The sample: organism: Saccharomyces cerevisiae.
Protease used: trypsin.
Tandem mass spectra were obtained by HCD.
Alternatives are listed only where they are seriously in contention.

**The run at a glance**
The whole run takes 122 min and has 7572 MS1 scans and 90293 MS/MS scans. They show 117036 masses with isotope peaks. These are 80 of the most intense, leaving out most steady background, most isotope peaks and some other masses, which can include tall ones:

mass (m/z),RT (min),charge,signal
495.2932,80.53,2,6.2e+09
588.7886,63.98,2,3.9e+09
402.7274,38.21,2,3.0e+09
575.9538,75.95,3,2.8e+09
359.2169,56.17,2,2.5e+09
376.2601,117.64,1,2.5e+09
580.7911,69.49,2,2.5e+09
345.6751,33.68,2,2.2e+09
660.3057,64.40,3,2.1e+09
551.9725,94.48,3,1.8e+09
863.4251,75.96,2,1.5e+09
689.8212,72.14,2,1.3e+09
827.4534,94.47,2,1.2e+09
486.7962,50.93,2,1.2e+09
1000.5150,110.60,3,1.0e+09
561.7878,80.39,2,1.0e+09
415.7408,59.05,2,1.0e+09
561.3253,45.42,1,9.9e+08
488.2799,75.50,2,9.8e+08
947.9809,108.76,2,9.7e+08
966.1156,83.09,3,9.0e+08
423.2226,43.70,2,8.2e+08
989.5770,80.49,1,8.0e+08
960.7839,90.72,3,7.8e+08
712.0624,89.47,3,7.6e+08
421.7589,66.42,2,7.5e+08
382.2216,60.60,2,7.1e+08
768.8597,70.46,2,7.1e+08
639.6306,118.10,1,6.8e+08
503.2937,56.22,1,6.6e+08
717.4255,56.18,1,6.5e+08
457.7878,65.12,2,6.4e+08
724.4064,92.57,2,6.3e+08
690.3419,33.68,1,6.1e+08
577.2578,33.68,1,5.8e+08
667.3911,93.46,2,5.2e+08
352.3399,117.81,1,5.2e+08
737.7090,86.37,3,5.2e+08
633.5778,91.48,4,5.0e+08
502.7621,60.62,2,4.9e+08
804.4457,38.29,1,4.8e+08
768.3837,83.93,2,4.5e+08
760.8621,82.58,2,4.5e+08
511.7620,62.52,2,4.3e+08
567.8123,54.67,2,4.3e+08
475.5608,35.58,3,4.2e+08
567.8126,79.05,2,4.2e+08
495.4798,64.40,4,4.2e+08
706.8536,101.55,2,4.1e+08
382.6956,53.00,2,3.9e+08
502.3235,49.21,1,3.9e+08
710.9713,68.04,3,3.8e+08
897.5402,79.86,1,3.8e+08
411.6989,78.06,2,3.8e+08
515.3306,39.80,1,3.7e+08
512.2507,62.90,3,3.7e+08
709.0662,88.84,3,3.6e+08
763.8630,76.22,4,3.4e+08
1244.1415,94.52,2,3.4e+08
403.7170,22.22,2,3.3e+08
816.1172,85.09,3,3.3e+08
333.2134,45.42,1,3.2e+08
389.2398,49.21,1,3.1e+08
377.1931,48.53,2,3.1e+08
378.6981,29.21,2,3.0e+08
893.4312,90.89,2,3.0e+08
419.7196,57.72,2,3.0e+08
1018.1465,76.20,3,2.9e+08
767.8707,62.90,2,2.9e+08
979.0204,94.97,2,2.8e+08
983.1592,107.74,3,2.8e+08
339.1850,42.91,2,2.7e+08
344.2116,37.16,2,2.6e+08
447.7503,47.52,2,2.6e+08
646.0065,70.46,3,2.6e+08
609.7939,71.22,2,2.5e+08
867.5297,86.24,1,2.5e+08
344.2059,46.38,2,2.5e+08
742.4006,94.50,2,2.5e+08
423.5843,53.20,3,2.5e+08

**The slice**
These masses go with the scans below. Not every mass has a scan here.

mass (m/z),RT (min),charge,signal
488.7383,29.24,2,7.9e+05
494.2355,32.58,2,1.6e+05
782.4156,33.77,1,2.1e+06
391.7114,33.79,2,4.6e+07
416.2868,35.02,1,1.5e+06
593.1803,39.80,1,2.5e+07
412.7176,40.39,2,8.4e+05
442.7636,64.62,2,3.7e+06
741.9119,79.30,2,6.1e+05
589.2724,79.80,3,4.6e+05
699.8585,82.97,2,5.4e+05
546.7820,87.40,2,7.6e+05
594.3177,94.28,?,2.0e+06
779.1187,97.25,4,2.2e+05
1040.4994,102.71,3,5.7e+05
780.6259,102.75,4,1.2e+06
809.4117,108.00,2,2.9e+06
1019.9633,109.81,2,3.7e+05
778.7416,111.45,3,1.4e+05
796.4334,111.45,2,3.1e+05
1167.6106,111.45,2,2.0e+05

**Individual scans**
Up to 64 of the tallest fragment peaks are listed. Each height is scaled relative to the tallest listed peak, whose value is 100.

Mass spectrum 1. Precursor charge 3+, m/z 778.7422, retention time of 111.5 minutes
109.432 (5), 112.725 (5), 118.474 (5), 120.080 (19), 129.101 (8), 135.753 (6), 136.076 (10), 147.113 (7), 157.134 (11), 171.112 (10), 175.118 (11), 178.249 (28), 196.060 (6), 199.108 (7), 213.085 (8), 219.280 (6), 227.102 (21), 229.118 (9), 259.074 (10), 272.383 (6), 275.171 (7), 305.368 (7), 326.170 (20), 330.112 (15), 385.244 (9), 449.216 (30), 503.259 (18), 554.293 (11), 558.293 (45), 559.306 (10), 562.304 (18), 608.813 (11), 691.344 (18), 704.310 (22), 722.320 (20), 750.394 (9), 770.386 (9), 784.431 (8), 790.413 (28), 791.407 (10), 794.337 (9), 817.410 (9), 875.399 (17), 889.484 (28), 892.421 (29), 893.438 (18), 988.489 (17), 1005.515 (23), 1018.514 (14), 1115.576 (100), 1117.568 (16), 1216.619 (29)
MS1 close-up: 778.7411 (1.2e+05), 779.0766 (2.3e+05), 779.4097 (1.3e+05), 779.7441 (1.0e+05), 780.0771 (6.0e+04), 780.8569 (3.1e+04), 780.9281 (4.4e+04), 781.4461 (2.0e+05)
Annotation:
y1 +K	147.11
y2 +Q	275.17
y3 +C[+71.0371]	449.22
y4 +L	562.30
y5 +E	691.34
y6 +V	790.41
y7 +V	889.48
y8 +E	1018.51
y9 +P	1115.58
y9²⁺	558.29
y10 +T	1216.62
y10²⁺	608.81
b6	722.32
b8 +LG	892.42
b9 +L	1005.52
y1-H2O	129.10
b2-CH4SO	213.09
b2-H2O	259.07
b3-H2O	330.11
b6-H2O	704.31
b8-NH3	875.40
b9-NH3	988.49
LG internal	171.11
TP internal	199.11
PE internal	227.10
EV internal	229.12
PEV internal	326.17
GLLT internal	385.24
Imm-F	120.08
Assignment: EM[+15.9949]AFNLLGLLTPEVVELC[+71.0371]QK (confidence 90%)

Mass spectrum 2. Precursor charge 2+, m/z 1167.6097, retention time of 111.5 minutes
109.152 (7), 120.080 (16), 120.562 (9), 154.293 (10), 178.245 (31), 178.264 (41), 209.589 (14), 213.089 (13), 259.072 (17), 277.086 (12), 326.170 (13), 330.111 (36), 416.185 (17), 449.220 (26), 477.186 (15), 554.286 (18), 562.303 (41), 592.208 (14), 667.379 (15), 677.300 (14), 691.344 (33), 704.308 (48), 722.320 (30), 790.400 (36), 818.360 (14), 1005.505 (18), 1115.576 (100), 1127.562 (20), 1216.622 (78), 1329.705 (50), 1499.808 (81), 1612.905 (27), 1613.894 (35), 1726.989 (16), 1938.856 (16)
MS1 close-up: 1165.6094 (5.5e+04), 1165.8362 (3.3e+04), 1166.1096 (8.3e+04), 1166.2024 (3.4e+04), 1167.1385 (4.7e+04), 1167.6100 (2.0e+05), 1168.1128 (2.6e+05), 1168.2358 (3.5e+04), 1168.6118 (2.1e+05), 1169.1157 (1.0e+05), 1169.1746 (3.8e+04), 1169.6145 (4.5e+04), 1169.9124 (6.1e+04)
Same neutral mass as scan 1, in a different charge state and at about the same time. Recurring here: that scan's b6, b9, y3, y4, y5, y6, y9 and y10.
Annotation:
y3 +C[+71.0371]QK	449.22
y4 +L	562.30
y5 +E	691.34
y6 +V	790.40
y9 +PEV	1115.58
y10 +T	1216.62
y11 +L	1329.71
y13 +GL	1499.81
y14 +L	1612.91
b2 +EM[+15.9949]	277.09
b6	722.32
b9 +LGL	1005.51
b2-CH4SO	213.09
b2-H2O	259.07
b3-H2O	330.11
b4-H2O	477.19
b5-NH3	592.21
b6-H2O	704.31
b7-NH3	818.36
PEV internal	326.17
PEVVE internal	554.29
Imm-F	120.08
Assignment: EM[+15.9949]AFNLLGLLTPEVVELC[+71.0371]QK (confidence 90%)

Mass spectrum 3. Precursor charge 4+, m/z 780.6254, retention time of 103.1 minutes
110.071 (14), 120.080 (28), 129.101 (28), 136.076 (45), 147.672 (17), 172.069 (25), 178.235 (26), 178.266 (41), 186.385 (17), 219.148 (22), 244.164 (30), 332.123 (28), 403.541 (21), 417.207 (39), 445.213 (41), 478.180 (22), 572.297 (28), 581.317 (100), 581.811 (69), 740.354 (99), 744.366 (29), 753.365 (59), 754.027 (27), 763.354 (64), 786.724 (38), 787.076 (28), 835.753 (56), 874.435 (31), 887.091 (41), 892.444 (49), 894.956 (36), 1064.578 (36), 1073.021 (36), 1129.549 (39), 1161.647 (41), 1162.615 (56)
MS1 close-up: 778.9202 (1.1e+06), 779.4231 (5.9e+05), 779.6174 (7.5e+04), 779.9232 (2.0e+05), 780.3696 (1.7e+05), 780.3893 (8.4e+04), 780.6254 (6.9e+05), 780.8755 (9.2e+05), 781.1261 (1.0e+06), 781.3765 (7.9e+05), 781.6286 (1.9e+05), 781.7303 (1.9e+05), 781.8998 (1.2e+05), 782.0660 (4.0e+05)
Annotation:
y6	740.35
y9 +PVK	1064.58
y10 +P	1161.65
y10²⁺	581.32
y12²⁺ +YY	744.37
y18²⁺	1129.55
y18³⁺	753.37
y22³⁺	892.44
b3 +[-17.0265]-QGY	332.12
b4 +L	445.21
b7 +GNF	763.35
y1-H2O	129.10
Imm-H	110.07
Imm-F	120.08
Imm-Y	136.08
Assignment: [-17.0265]-QGYLGNFVNNEIHYYYPPVKPQGC[+71.0371]HK (confidence 90%)

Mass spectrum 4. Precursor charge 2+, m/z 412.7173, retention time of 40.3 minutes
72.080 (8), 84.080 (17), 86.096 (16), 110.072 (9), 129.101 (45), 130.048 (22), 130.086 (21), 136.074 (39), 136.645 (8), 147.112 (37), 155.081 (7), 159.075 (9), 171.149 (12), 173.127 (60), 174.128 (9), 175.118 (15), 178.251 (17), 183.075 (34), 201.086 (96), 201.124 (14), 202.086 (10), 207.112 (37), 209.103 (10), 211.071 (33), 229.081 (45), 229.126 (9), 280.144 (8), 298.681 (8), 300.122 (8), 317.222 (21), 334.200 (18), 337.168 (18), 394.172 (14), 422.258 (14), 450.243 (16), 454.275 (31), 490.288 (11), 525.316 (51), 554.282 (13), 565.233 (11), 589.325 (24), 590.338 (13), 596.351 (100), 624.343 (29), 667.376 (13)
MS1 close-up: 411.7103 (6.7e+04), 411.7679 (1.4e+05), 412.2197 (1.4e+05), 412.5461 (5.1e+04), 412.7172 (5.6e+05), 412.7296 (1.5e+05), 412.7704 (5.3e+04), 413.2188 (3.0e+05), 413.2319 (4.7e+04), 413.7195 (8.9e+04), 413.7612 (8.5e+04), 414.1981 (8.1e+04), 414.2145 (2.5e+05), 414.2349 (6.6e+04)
Annotation:
y1 +K	147.11
y3 +GL	317.22
y4 +H	454.28
y5 +A	525.32
y6 +A	596.35
y6²⁺	298.68
y7 +A	667.38
y7²⁺	334.20
b2 +(+42.01)-DA	229.08
b3 +A	300.12
b6 +AHG	565.23
y1-H2O	129.10
y1-NH3	130.09
b2-H2O	211.07
a1	130.05
a2	201.09
AH internal	209.10
Imm-K-NH3	84.08
Imm-L/I	86.10
Imm-H	110.07
Assignment: (+42.01)-DAAAHGLK (confidence 80%)

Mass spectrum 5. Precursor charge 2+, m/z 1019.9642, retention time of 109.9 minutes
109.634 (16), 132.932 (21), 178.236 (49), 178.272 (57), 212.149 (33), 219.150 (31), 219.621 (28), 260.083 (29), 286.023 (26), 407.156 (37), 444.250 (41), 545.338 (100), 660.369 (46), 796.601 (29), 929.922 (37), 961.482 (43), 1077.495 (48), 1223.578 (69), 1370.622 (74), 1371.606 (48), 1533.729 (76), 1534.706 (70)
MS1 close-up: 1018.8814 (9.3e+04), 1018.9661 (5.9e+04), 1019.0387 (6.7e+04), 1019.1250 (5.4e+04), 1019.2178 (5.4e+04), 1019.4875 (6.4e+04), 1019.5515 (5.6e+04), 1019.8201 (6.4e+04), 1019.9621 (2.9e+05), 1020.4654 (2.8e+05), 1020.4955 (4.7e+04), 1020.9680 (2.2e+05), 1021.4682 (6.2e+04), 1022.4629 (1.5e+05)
Annotation:
y5	545.34
y6 +N(+0.98)	660.37
y8 +WD	961.48
y10 +FD	1223.58
y11 +F	1370.62
y12 +Y	1533.73
b3 +SDG	260.08
b4 +F	407.16
Assignment: SDGFVYFFDWDN(+0.98)GTLVR (confidence 99%)

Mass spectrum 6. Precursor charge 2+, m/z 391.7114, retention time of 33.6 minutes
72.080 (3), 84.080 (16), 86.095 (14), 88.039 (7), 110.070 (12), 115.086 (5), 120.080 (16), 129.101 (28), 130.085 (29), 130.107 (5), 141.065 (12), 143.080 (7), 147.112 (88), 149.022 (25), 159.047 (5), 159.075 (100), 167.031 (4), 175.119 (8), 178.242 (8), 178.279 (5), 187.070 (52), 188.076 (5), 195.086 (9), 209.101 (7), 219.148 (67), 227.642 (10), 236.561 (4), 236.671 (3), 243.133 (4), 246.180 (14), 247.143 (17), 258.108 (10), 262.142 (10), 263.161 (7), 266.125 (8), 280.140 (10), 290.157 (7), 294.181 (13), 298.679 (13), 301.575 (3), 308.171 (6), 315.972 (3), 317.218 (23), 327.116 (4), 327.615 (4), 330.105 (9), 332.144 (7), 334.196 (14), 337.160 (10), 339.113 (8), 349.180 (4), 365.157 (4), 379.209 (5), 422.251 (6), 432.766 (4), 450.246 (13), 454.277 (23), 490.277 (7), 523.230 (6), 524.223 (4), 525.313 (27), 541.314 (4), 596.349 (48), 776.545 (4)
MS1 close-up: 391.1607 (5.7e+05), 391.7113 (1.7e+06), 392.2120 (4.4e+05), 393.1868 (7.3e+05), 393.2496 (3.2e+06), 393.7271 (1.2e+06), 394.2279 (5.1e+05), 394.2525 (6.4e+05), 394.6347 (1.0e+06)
Annotation:
y1 +K	147.11
y3 +GL	317.22
y4 +H	454.28
y4²⁺	227.64
y5 +A	525.31
y5²⁺	263.16
y6 +A	596.35
y6²⁺	298.68
y7²⁺ +A	334.20
b2 +DA	187.07
b3 +A	258.11
b6 +AHG	523.23
y1-H2O	129.10
y1-NH3	130.09
a1	88.04
a2	159.08
AA-CO internal	115.09
AA internal	143.08
HG internal	195.09
AH internal	209.10
AHG internal	266.13
AAH internal	280.14
HGL internal	308.17
AAHG internal	337.16
AHGL internal	379.21
Imm-K-NH3	84.08
Imm-L/I	86.10
Imm-H	110.07
b2+i	188.08
Assignment: DAAAHGLK (confidence 99%)

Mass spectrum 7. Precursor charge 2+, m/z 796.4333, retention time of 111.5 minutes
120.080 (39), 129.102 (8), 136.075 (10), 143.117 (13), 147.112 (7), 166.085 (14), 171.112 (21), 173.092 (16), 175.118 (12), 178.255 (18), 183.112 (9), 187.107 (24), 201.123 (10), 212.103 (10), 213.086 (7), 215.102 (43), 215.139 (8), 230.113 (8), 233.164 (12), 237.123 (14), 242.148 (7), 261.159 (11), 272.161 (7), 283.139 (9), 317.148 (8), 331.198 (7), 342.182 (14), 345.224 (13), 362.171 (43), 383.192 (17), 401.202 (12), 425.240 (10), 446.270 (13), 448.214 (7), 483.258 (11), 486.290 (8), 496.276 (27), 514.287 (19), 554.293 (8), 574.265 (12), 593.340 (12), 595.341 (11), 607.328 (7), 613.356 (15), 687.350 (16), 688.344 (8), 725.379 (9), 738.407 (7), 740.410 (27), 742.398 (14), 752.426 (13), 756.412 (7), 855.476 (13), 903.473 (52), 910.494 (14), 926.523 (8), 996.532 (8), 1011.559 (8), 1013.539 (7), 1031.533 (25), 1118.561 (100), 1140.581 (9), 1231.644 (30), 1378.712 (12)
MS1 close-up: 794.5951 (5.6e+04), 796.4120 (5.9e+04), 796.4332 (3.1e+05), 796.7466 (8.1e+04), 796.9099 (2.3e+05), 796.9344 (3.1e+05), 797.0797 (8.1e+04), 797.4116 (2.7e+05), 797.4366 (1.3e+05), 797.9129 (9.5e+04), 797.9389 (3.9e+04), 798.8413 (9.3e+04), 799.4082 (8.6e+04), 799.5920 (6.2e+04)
Annotation:
y1 +F	166.09
y2 +A	237.12
b2 +AV	171.11
b4 +ET	401.20
b5 +L	514.29
b6 +V	613.36
b7 +E	742.40
b8 +L	855.48
b9 +A	926.52
b10 +S	1013.54
y4-H2O	448.21
b4-H2O	383.19
b5-H2O	496.28
b6-H2O	595.34
a2	143.12
a3	272.16
a5	486.29
Imm-F	120.08
Assignment: AVETLVELASLQTAF (confidence 99%)

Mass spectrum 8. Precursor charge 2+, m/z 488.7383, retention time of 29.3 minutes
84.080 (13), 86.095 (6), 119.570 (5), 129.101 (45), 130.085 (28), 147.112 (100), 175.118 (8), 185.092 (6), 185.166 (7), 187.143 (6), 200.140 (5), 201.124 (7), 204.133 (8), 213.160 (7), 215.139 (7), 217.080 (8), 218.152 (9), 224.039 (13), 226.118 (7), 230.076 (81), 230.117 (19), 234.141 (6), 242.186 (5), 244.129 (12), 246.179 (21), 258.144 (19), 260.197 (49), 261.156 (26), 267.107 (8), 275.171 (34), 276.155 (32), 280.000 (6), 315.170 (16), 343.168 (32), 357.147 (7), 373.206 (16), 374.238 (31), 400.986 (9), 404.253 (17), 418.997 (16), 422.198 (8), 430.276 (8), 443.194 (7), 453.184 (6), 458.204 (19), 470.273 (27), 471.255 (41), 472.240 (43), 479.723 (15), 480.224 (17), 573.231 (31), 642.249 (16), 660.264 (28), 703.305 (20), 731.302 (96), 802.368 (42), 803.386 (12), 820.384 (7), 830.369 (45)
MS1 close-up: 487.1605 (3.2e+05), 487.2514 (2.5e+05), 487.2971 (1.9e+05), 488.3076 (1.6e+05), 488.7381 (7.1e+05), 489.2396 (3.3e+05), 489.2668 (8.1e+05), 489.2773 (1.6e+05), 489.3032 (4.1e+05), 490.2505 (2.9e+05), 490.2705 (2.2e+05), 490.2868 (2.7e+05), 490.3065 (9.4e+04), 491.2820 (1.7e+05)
Annotation:
y1 +K	147.11
y2 +V	246.18
y4 +SA	404.25
y8	820.38
b4	458.20
b5 +D	573.23
b6 +S	660.26
b7 +A	731.30
b8 +V	830.37
y1-NH3	130.09
y8-H2O	802.37
b6-H2O	642.25
b7-H2O²⁺	357.15
a7	703.31
precursor-NH3²⁺	480.22
SAV internal	258.14
Imm-K-NH3	84.08
Assignment: RGEDDSAVK (confidence 99%)

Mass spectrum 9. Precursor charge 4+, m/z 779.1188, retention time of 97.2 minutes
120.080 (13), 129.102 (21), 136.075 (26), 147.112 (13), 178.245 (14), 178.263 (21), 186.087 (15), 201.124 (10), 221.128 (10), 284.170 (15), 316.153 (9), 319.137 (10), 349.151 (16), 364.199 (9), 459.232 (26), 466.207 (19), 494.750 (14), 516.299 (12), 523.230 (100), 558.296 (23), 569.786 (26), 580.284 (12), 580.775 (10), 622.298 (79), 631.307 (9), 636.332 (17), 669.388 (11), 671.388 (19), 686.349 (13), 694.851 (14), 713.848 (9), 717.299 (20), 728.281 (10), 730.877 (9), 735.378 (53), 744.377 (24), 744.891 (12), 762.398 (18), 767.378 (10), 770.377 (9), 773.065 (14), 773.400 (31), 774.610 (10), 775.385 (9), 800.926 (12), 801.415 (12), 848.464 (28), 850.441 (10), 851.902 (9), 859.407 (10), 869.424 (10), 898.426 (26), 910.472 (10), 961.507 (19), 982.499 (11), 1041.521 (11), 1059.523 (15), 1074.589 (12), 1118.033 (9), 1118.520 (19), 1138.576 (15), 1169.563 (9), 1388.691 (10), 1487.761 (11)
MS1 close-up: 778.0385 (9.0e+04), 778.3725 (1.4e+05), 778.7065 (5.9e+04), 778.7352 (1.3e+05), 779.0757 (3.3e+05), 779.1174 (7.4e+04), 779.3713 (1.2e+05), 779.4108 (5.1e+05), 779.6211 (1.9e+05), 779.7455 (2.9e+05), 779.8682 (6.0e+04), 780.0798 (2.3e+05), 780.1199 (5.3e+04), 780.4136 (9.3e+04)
Annotation:
y1 +K	147.11
y2 +H	284.17
y6	717.30
y9 +PVK	1041.52
y10 +P	1138.58
y10²⁺	569.79
y18²⁺	1118.03
b2 +QG	186.09
b3 +Y	349.15
y1-H2O	129.10
precursor-H2O⁴⁺	774.61
Imm-F	120.08
Imm-Y	136.08
Assignment: QGYLGNFVNNEIHYYYPPVKPQGC[+47.9847]HK (confidence 35%)

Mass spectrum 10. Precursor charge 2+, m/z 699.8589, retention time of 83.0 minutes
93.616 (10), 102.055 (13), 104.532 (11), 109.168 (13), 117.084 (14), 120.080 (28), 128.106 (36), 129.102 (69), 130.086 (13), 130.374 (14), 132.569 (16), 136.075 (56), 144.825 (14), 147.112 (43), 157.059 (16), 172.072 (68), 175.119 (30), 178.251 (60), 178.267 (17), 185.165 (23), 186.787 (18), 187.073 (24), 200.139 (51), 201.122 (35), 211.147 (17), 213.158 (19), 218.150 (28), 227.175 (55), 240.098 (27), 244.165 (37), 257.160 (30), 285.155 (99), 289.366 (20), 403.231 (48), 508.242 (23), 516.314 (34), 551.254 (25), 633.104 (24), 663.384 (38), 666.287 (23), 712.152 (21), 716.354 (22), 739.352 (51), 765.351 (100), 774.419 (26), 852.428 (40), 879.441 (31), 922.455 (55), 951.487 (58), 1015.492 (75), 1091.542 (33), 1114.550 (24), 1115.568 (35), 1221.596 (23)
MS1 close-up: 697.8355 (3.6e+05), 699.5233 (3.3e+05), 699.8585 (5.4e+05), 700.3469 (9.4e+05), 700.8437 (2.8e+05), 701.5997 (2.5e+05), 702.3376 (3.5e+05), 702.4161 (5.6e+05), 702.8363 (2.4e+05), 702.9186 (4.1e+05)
Annotation:
y1 +K	147.11
y2 +P	244.17
y6	739.35
y7 +I	852.43
y8 +Y	1015.49
y8²⁺	508.24
y9 +V	1114.55
b2 +GN	172.07
b3 +I	285.16
y1-H2O	129.10
y1-NH3	130.09
y8-CH4SO	951.49
b10-CH4SO	1091.54
a3	257.16
Imm-F	120.08
Imm-Y	136.08
Assignment: GNIVYIM(+15.99)NSFPK (confidence 99%)

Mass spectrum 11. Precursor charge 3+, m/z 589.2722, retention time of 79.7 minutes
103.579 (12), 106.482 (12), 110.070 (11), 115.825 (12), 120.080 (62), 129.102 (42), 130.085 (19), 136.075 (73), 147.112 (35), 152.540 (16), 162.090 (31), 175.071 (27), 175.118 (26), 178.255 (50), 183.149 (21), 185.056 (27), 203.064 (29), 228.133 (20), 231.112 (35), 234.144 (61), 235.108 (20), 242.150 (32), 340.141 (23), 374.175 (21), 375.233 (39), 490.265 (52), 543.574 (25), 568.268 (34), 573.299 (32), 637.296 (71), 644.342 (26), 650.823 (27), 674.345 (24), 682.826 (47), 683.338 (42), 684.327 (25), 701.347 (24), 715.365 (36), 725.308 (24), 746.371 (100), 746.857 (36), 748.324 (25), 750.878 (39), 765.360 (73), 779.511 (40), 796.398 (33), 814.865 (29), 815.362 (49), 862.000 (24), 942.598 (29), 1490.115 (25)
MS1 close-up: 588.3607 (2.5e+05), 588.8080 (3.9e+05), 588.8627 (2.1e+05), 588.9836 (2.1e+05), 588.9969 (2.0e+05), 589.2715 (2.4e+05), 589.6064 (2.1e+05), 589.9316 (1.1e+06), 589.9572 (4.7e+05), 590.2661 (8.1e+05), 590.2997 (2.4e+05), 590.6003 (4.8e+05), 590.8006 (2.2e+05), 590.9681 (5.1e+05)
Annotation: -
Assignment: unassigned

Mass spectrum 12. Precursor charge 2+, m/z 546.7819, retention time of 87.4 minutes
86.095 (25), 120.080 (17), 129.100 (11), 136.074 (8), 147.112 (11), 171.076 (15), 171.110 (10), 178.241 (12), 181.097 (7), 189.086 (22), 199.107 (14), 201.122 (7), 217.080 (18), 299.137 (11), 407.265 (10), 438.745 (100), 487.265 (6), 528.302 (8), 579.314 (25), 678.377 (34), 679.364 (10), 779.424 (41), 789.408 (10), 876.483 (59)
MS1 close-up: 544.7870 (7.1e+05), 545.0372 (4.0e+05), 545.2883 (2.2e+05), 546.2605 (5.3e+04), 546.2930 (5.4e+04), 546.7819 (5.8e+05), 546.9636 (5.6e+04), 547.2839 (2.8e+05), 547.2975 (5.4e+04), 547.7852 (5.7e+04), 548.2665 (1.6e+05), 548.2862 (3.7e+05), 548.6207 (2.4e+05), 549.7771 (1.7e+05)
Annotation:
y1 +K	147.11
y3 +LF	407.27
y5 +GD	579.31
y6 +V	678.38
y7 +T	779.42
y8 +P	876.48
y8²⁺	438.75
b2 +TD	217.08
a2	189.09
PT-H2O internal	181.10
PT internal	199.11
TV internal	201.12
Imm-L/I	86.10
Imm-F	120.08
Assignment: TDPTVGDLFK (confidence 99%)

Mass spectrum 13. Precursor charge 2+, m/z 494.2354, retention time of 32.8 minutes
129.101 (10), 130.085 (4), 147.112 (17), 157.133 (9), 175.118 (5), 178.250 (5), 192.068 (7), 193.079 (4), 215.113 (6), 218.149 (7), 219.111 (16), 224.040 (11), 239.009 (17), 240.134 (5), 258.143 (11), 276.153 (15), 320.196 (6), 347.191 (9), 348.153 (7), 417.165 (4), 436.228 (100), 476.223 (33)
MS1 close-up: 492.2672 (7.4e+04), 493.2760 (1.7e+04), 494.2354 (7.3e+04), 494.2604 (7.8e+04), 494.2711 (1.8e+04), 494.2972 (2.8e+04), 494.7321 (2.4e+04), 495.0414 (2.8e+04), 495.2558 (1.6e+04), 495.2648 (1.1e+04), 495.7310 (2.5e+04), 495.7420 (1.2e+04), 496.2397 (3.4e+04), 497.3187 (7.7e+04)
Annotation: -
Assignment: none found

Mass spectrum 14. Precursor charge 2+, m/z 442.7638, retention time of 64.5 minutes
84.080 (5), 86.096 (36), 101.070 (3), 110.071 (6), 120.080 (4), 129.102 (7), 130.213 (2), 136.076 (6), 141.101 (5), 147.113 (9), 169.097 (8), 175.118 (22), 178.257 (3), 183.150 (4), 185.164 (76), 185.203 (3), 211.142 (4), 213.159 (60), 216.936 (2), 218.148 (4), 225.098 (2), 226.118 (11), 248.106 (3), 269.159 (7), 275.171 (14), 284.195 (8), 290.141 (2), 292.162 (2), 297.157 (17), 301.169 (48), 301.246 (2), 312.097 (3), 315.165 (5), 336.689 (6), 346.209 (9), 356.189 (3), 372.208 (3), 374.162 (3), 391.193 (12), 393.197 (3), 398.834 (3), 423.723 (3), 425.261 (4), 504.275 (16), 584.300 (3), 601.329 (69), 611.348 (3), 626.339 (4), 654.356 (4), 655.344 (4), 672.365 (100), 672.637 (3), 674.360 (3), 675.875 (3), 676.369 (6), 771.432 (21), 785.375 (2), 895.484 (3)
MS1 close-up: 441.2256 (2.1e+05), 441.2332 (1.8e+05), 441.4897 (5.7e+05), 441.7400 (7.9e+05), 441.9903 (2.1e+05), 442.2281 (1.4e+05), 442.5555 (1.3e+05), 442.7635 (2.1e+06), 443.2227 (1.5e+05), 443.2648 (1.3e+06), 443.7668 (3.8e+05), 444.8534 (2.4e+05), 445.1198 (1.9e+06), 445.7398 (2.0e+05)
Annotation:
y1 +R	175.12
y2 +D	290.14
y3 +T	391.19
y4 +L	504.28
y5 +P	601.33
y5²⁺	301.17
y6 +A	672.37
y6²⁺	336.69
y7 +V	771.43
b2 +IV	213.16
b3 +A	284.20
y3-NH3	374.16
y5-NH3	584.30
y5-H2O²⁺	292.16
y6-H2O	654.36
y6-NH3	655.34
a2	185.16
AP-CO internal	141.10
AP internal	169.10
PL-CO internal	183.15
PL internal	211.14
Imm-L/I	86.10
Assignment: IVAPLTDR (confidence 99%)

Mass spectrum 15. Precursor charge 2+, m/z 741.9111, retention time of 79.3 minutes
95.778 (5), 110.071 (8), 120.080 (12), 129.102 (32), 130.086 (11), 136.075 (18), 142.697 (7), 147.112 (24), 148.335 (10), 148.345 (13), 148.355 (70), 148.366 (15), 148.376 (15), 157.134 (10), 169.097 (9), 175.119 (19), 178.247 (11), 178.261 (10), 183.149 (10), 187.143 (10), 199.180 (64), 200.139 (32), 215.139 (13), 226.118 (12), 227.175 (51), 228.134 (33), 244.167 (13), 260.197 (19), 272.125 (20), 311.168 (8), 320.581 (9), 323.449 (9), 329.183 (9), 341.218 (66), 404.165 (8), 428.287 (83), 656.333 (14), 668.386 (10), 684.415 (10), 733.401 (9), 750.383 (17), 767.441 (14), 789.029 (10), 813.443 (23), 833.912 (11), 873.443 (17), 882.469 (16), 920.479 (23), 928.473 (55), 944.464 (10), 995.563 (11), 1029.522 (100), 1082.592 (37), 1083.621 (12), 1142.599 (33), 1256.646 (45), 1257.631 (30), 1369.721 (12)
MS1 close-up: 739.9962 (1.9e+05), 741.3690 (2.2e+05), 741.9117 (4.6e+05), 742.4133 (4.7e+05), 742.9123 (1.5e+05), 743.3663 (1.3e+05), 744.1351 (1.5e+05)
Annotation:
y1 +K	147.11
y2 +L	260.20
y4 +PA	428.29
y7 +EQQ	813.44
y8 +D	928.47
y9 +T	1029.52
y10 +L	1142.60
y11 +N	1256.65
y12 +L	1369.72
b2 +IL	227.18
b3 +N	341.22
y1-H2O	129.10
y1-NH3	130.09
a2	199.18
precursor-NH3²⁺	733.40
PA internal	169.10
LT-CO internal	187.14
LN-CO internal	200.14
LT internal	215.14
QP internal	226.12
LN internal	228.13
NLT-H2O internal	311.17
NLT internal	329.18
Assignment: ILNLTDEQQPALK (confidence 99%)

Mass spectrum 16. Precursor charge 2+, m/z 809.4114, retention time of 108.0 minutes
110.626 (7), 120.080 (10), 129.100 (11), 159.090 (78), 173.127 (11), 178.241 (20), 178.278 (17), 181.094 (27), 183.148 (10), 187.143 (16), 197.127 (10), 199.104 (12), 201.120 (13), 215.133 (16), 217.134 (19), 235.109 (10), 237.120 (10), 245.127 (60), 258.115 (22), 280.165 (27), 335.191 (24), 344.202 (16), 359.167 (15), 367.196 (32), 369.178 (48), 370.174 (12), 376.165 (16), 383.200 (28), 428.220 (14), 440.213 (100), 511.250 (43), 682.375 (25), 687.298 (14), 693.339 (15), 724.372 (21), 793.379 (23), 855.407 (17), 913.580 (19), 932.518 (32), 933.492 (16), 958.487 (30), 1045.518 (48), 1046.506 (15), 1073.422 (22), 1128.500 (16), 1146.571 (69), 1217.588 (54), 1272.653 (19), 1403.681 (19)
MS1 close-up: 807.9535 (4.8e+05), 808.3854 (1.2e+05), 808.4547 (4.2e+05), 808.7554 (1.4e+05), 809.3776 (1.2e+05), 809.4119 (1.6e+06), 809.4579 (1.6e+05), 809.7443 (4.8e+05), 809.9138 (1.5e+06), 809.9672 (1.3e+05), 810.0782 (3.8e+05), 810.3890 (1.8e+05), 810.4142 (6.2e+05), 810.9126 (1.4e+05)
Annotation:
y3 +STK	335.19
y6 +SFL	682.38
y8 +FE	958.49
y9 +S	1045.52
y10 +T	1146.57
y12 +WA	1403.68
y1-H2O	129.10
y12-H2O²⁺	693.34
b2-H2O	197.13
a2	187.14
Imm-F	120.08
Imm-W	159.09
Assignment: LTWATSFESFLSTK (confidence 99%)

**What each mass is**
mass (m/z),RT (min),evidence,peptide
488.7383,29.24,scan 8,RGEDDSAVK
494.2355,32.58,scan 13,unknown
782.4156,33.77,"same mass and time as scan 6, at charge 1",DAAAHGLK
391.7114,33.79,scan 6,DAAAHGLK
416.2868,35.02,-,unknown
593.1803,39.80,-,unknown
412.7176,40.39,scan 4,(+42.01)-DAAAHGLK (uncertain)
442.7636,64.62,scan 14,IVAPLTDR
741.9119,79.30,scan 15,ILNLTDEQQPALK
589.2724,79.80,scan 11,unknown
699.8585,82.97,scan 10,GNIVYIM(+15.99)NSFPK
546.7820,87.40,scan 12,TDPTVGDLFK
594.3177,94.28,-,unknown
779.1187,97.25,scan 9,QGYLGNFVNNEIHYYYPPVKPQGC[+47.9847]HK (only a guess)
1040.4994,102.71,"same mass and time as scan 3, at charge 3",[-17.0265]-QGYLGNFVNNEIHYYYPPVKPQGC[+71.0371]HK
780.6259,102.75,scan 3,[-17.0265]-QGYLGNFVNNEIHYYYPPVKPQGC[+71.0371]HK
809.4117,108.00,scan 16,LTWATSFESFLSTK
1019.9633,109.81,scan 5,SDGFVYFFDWDN(+0.98)GTLVR
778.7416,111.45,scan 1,EM[+15.9949]AFNLLGLLTPEVVELC[+71.0371]QK
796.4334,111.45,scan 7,AVETLVELASLQTAF
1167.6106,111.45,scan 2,EM[+15.9949]AFNLLGLLTPEVVELC[+71.0371]QK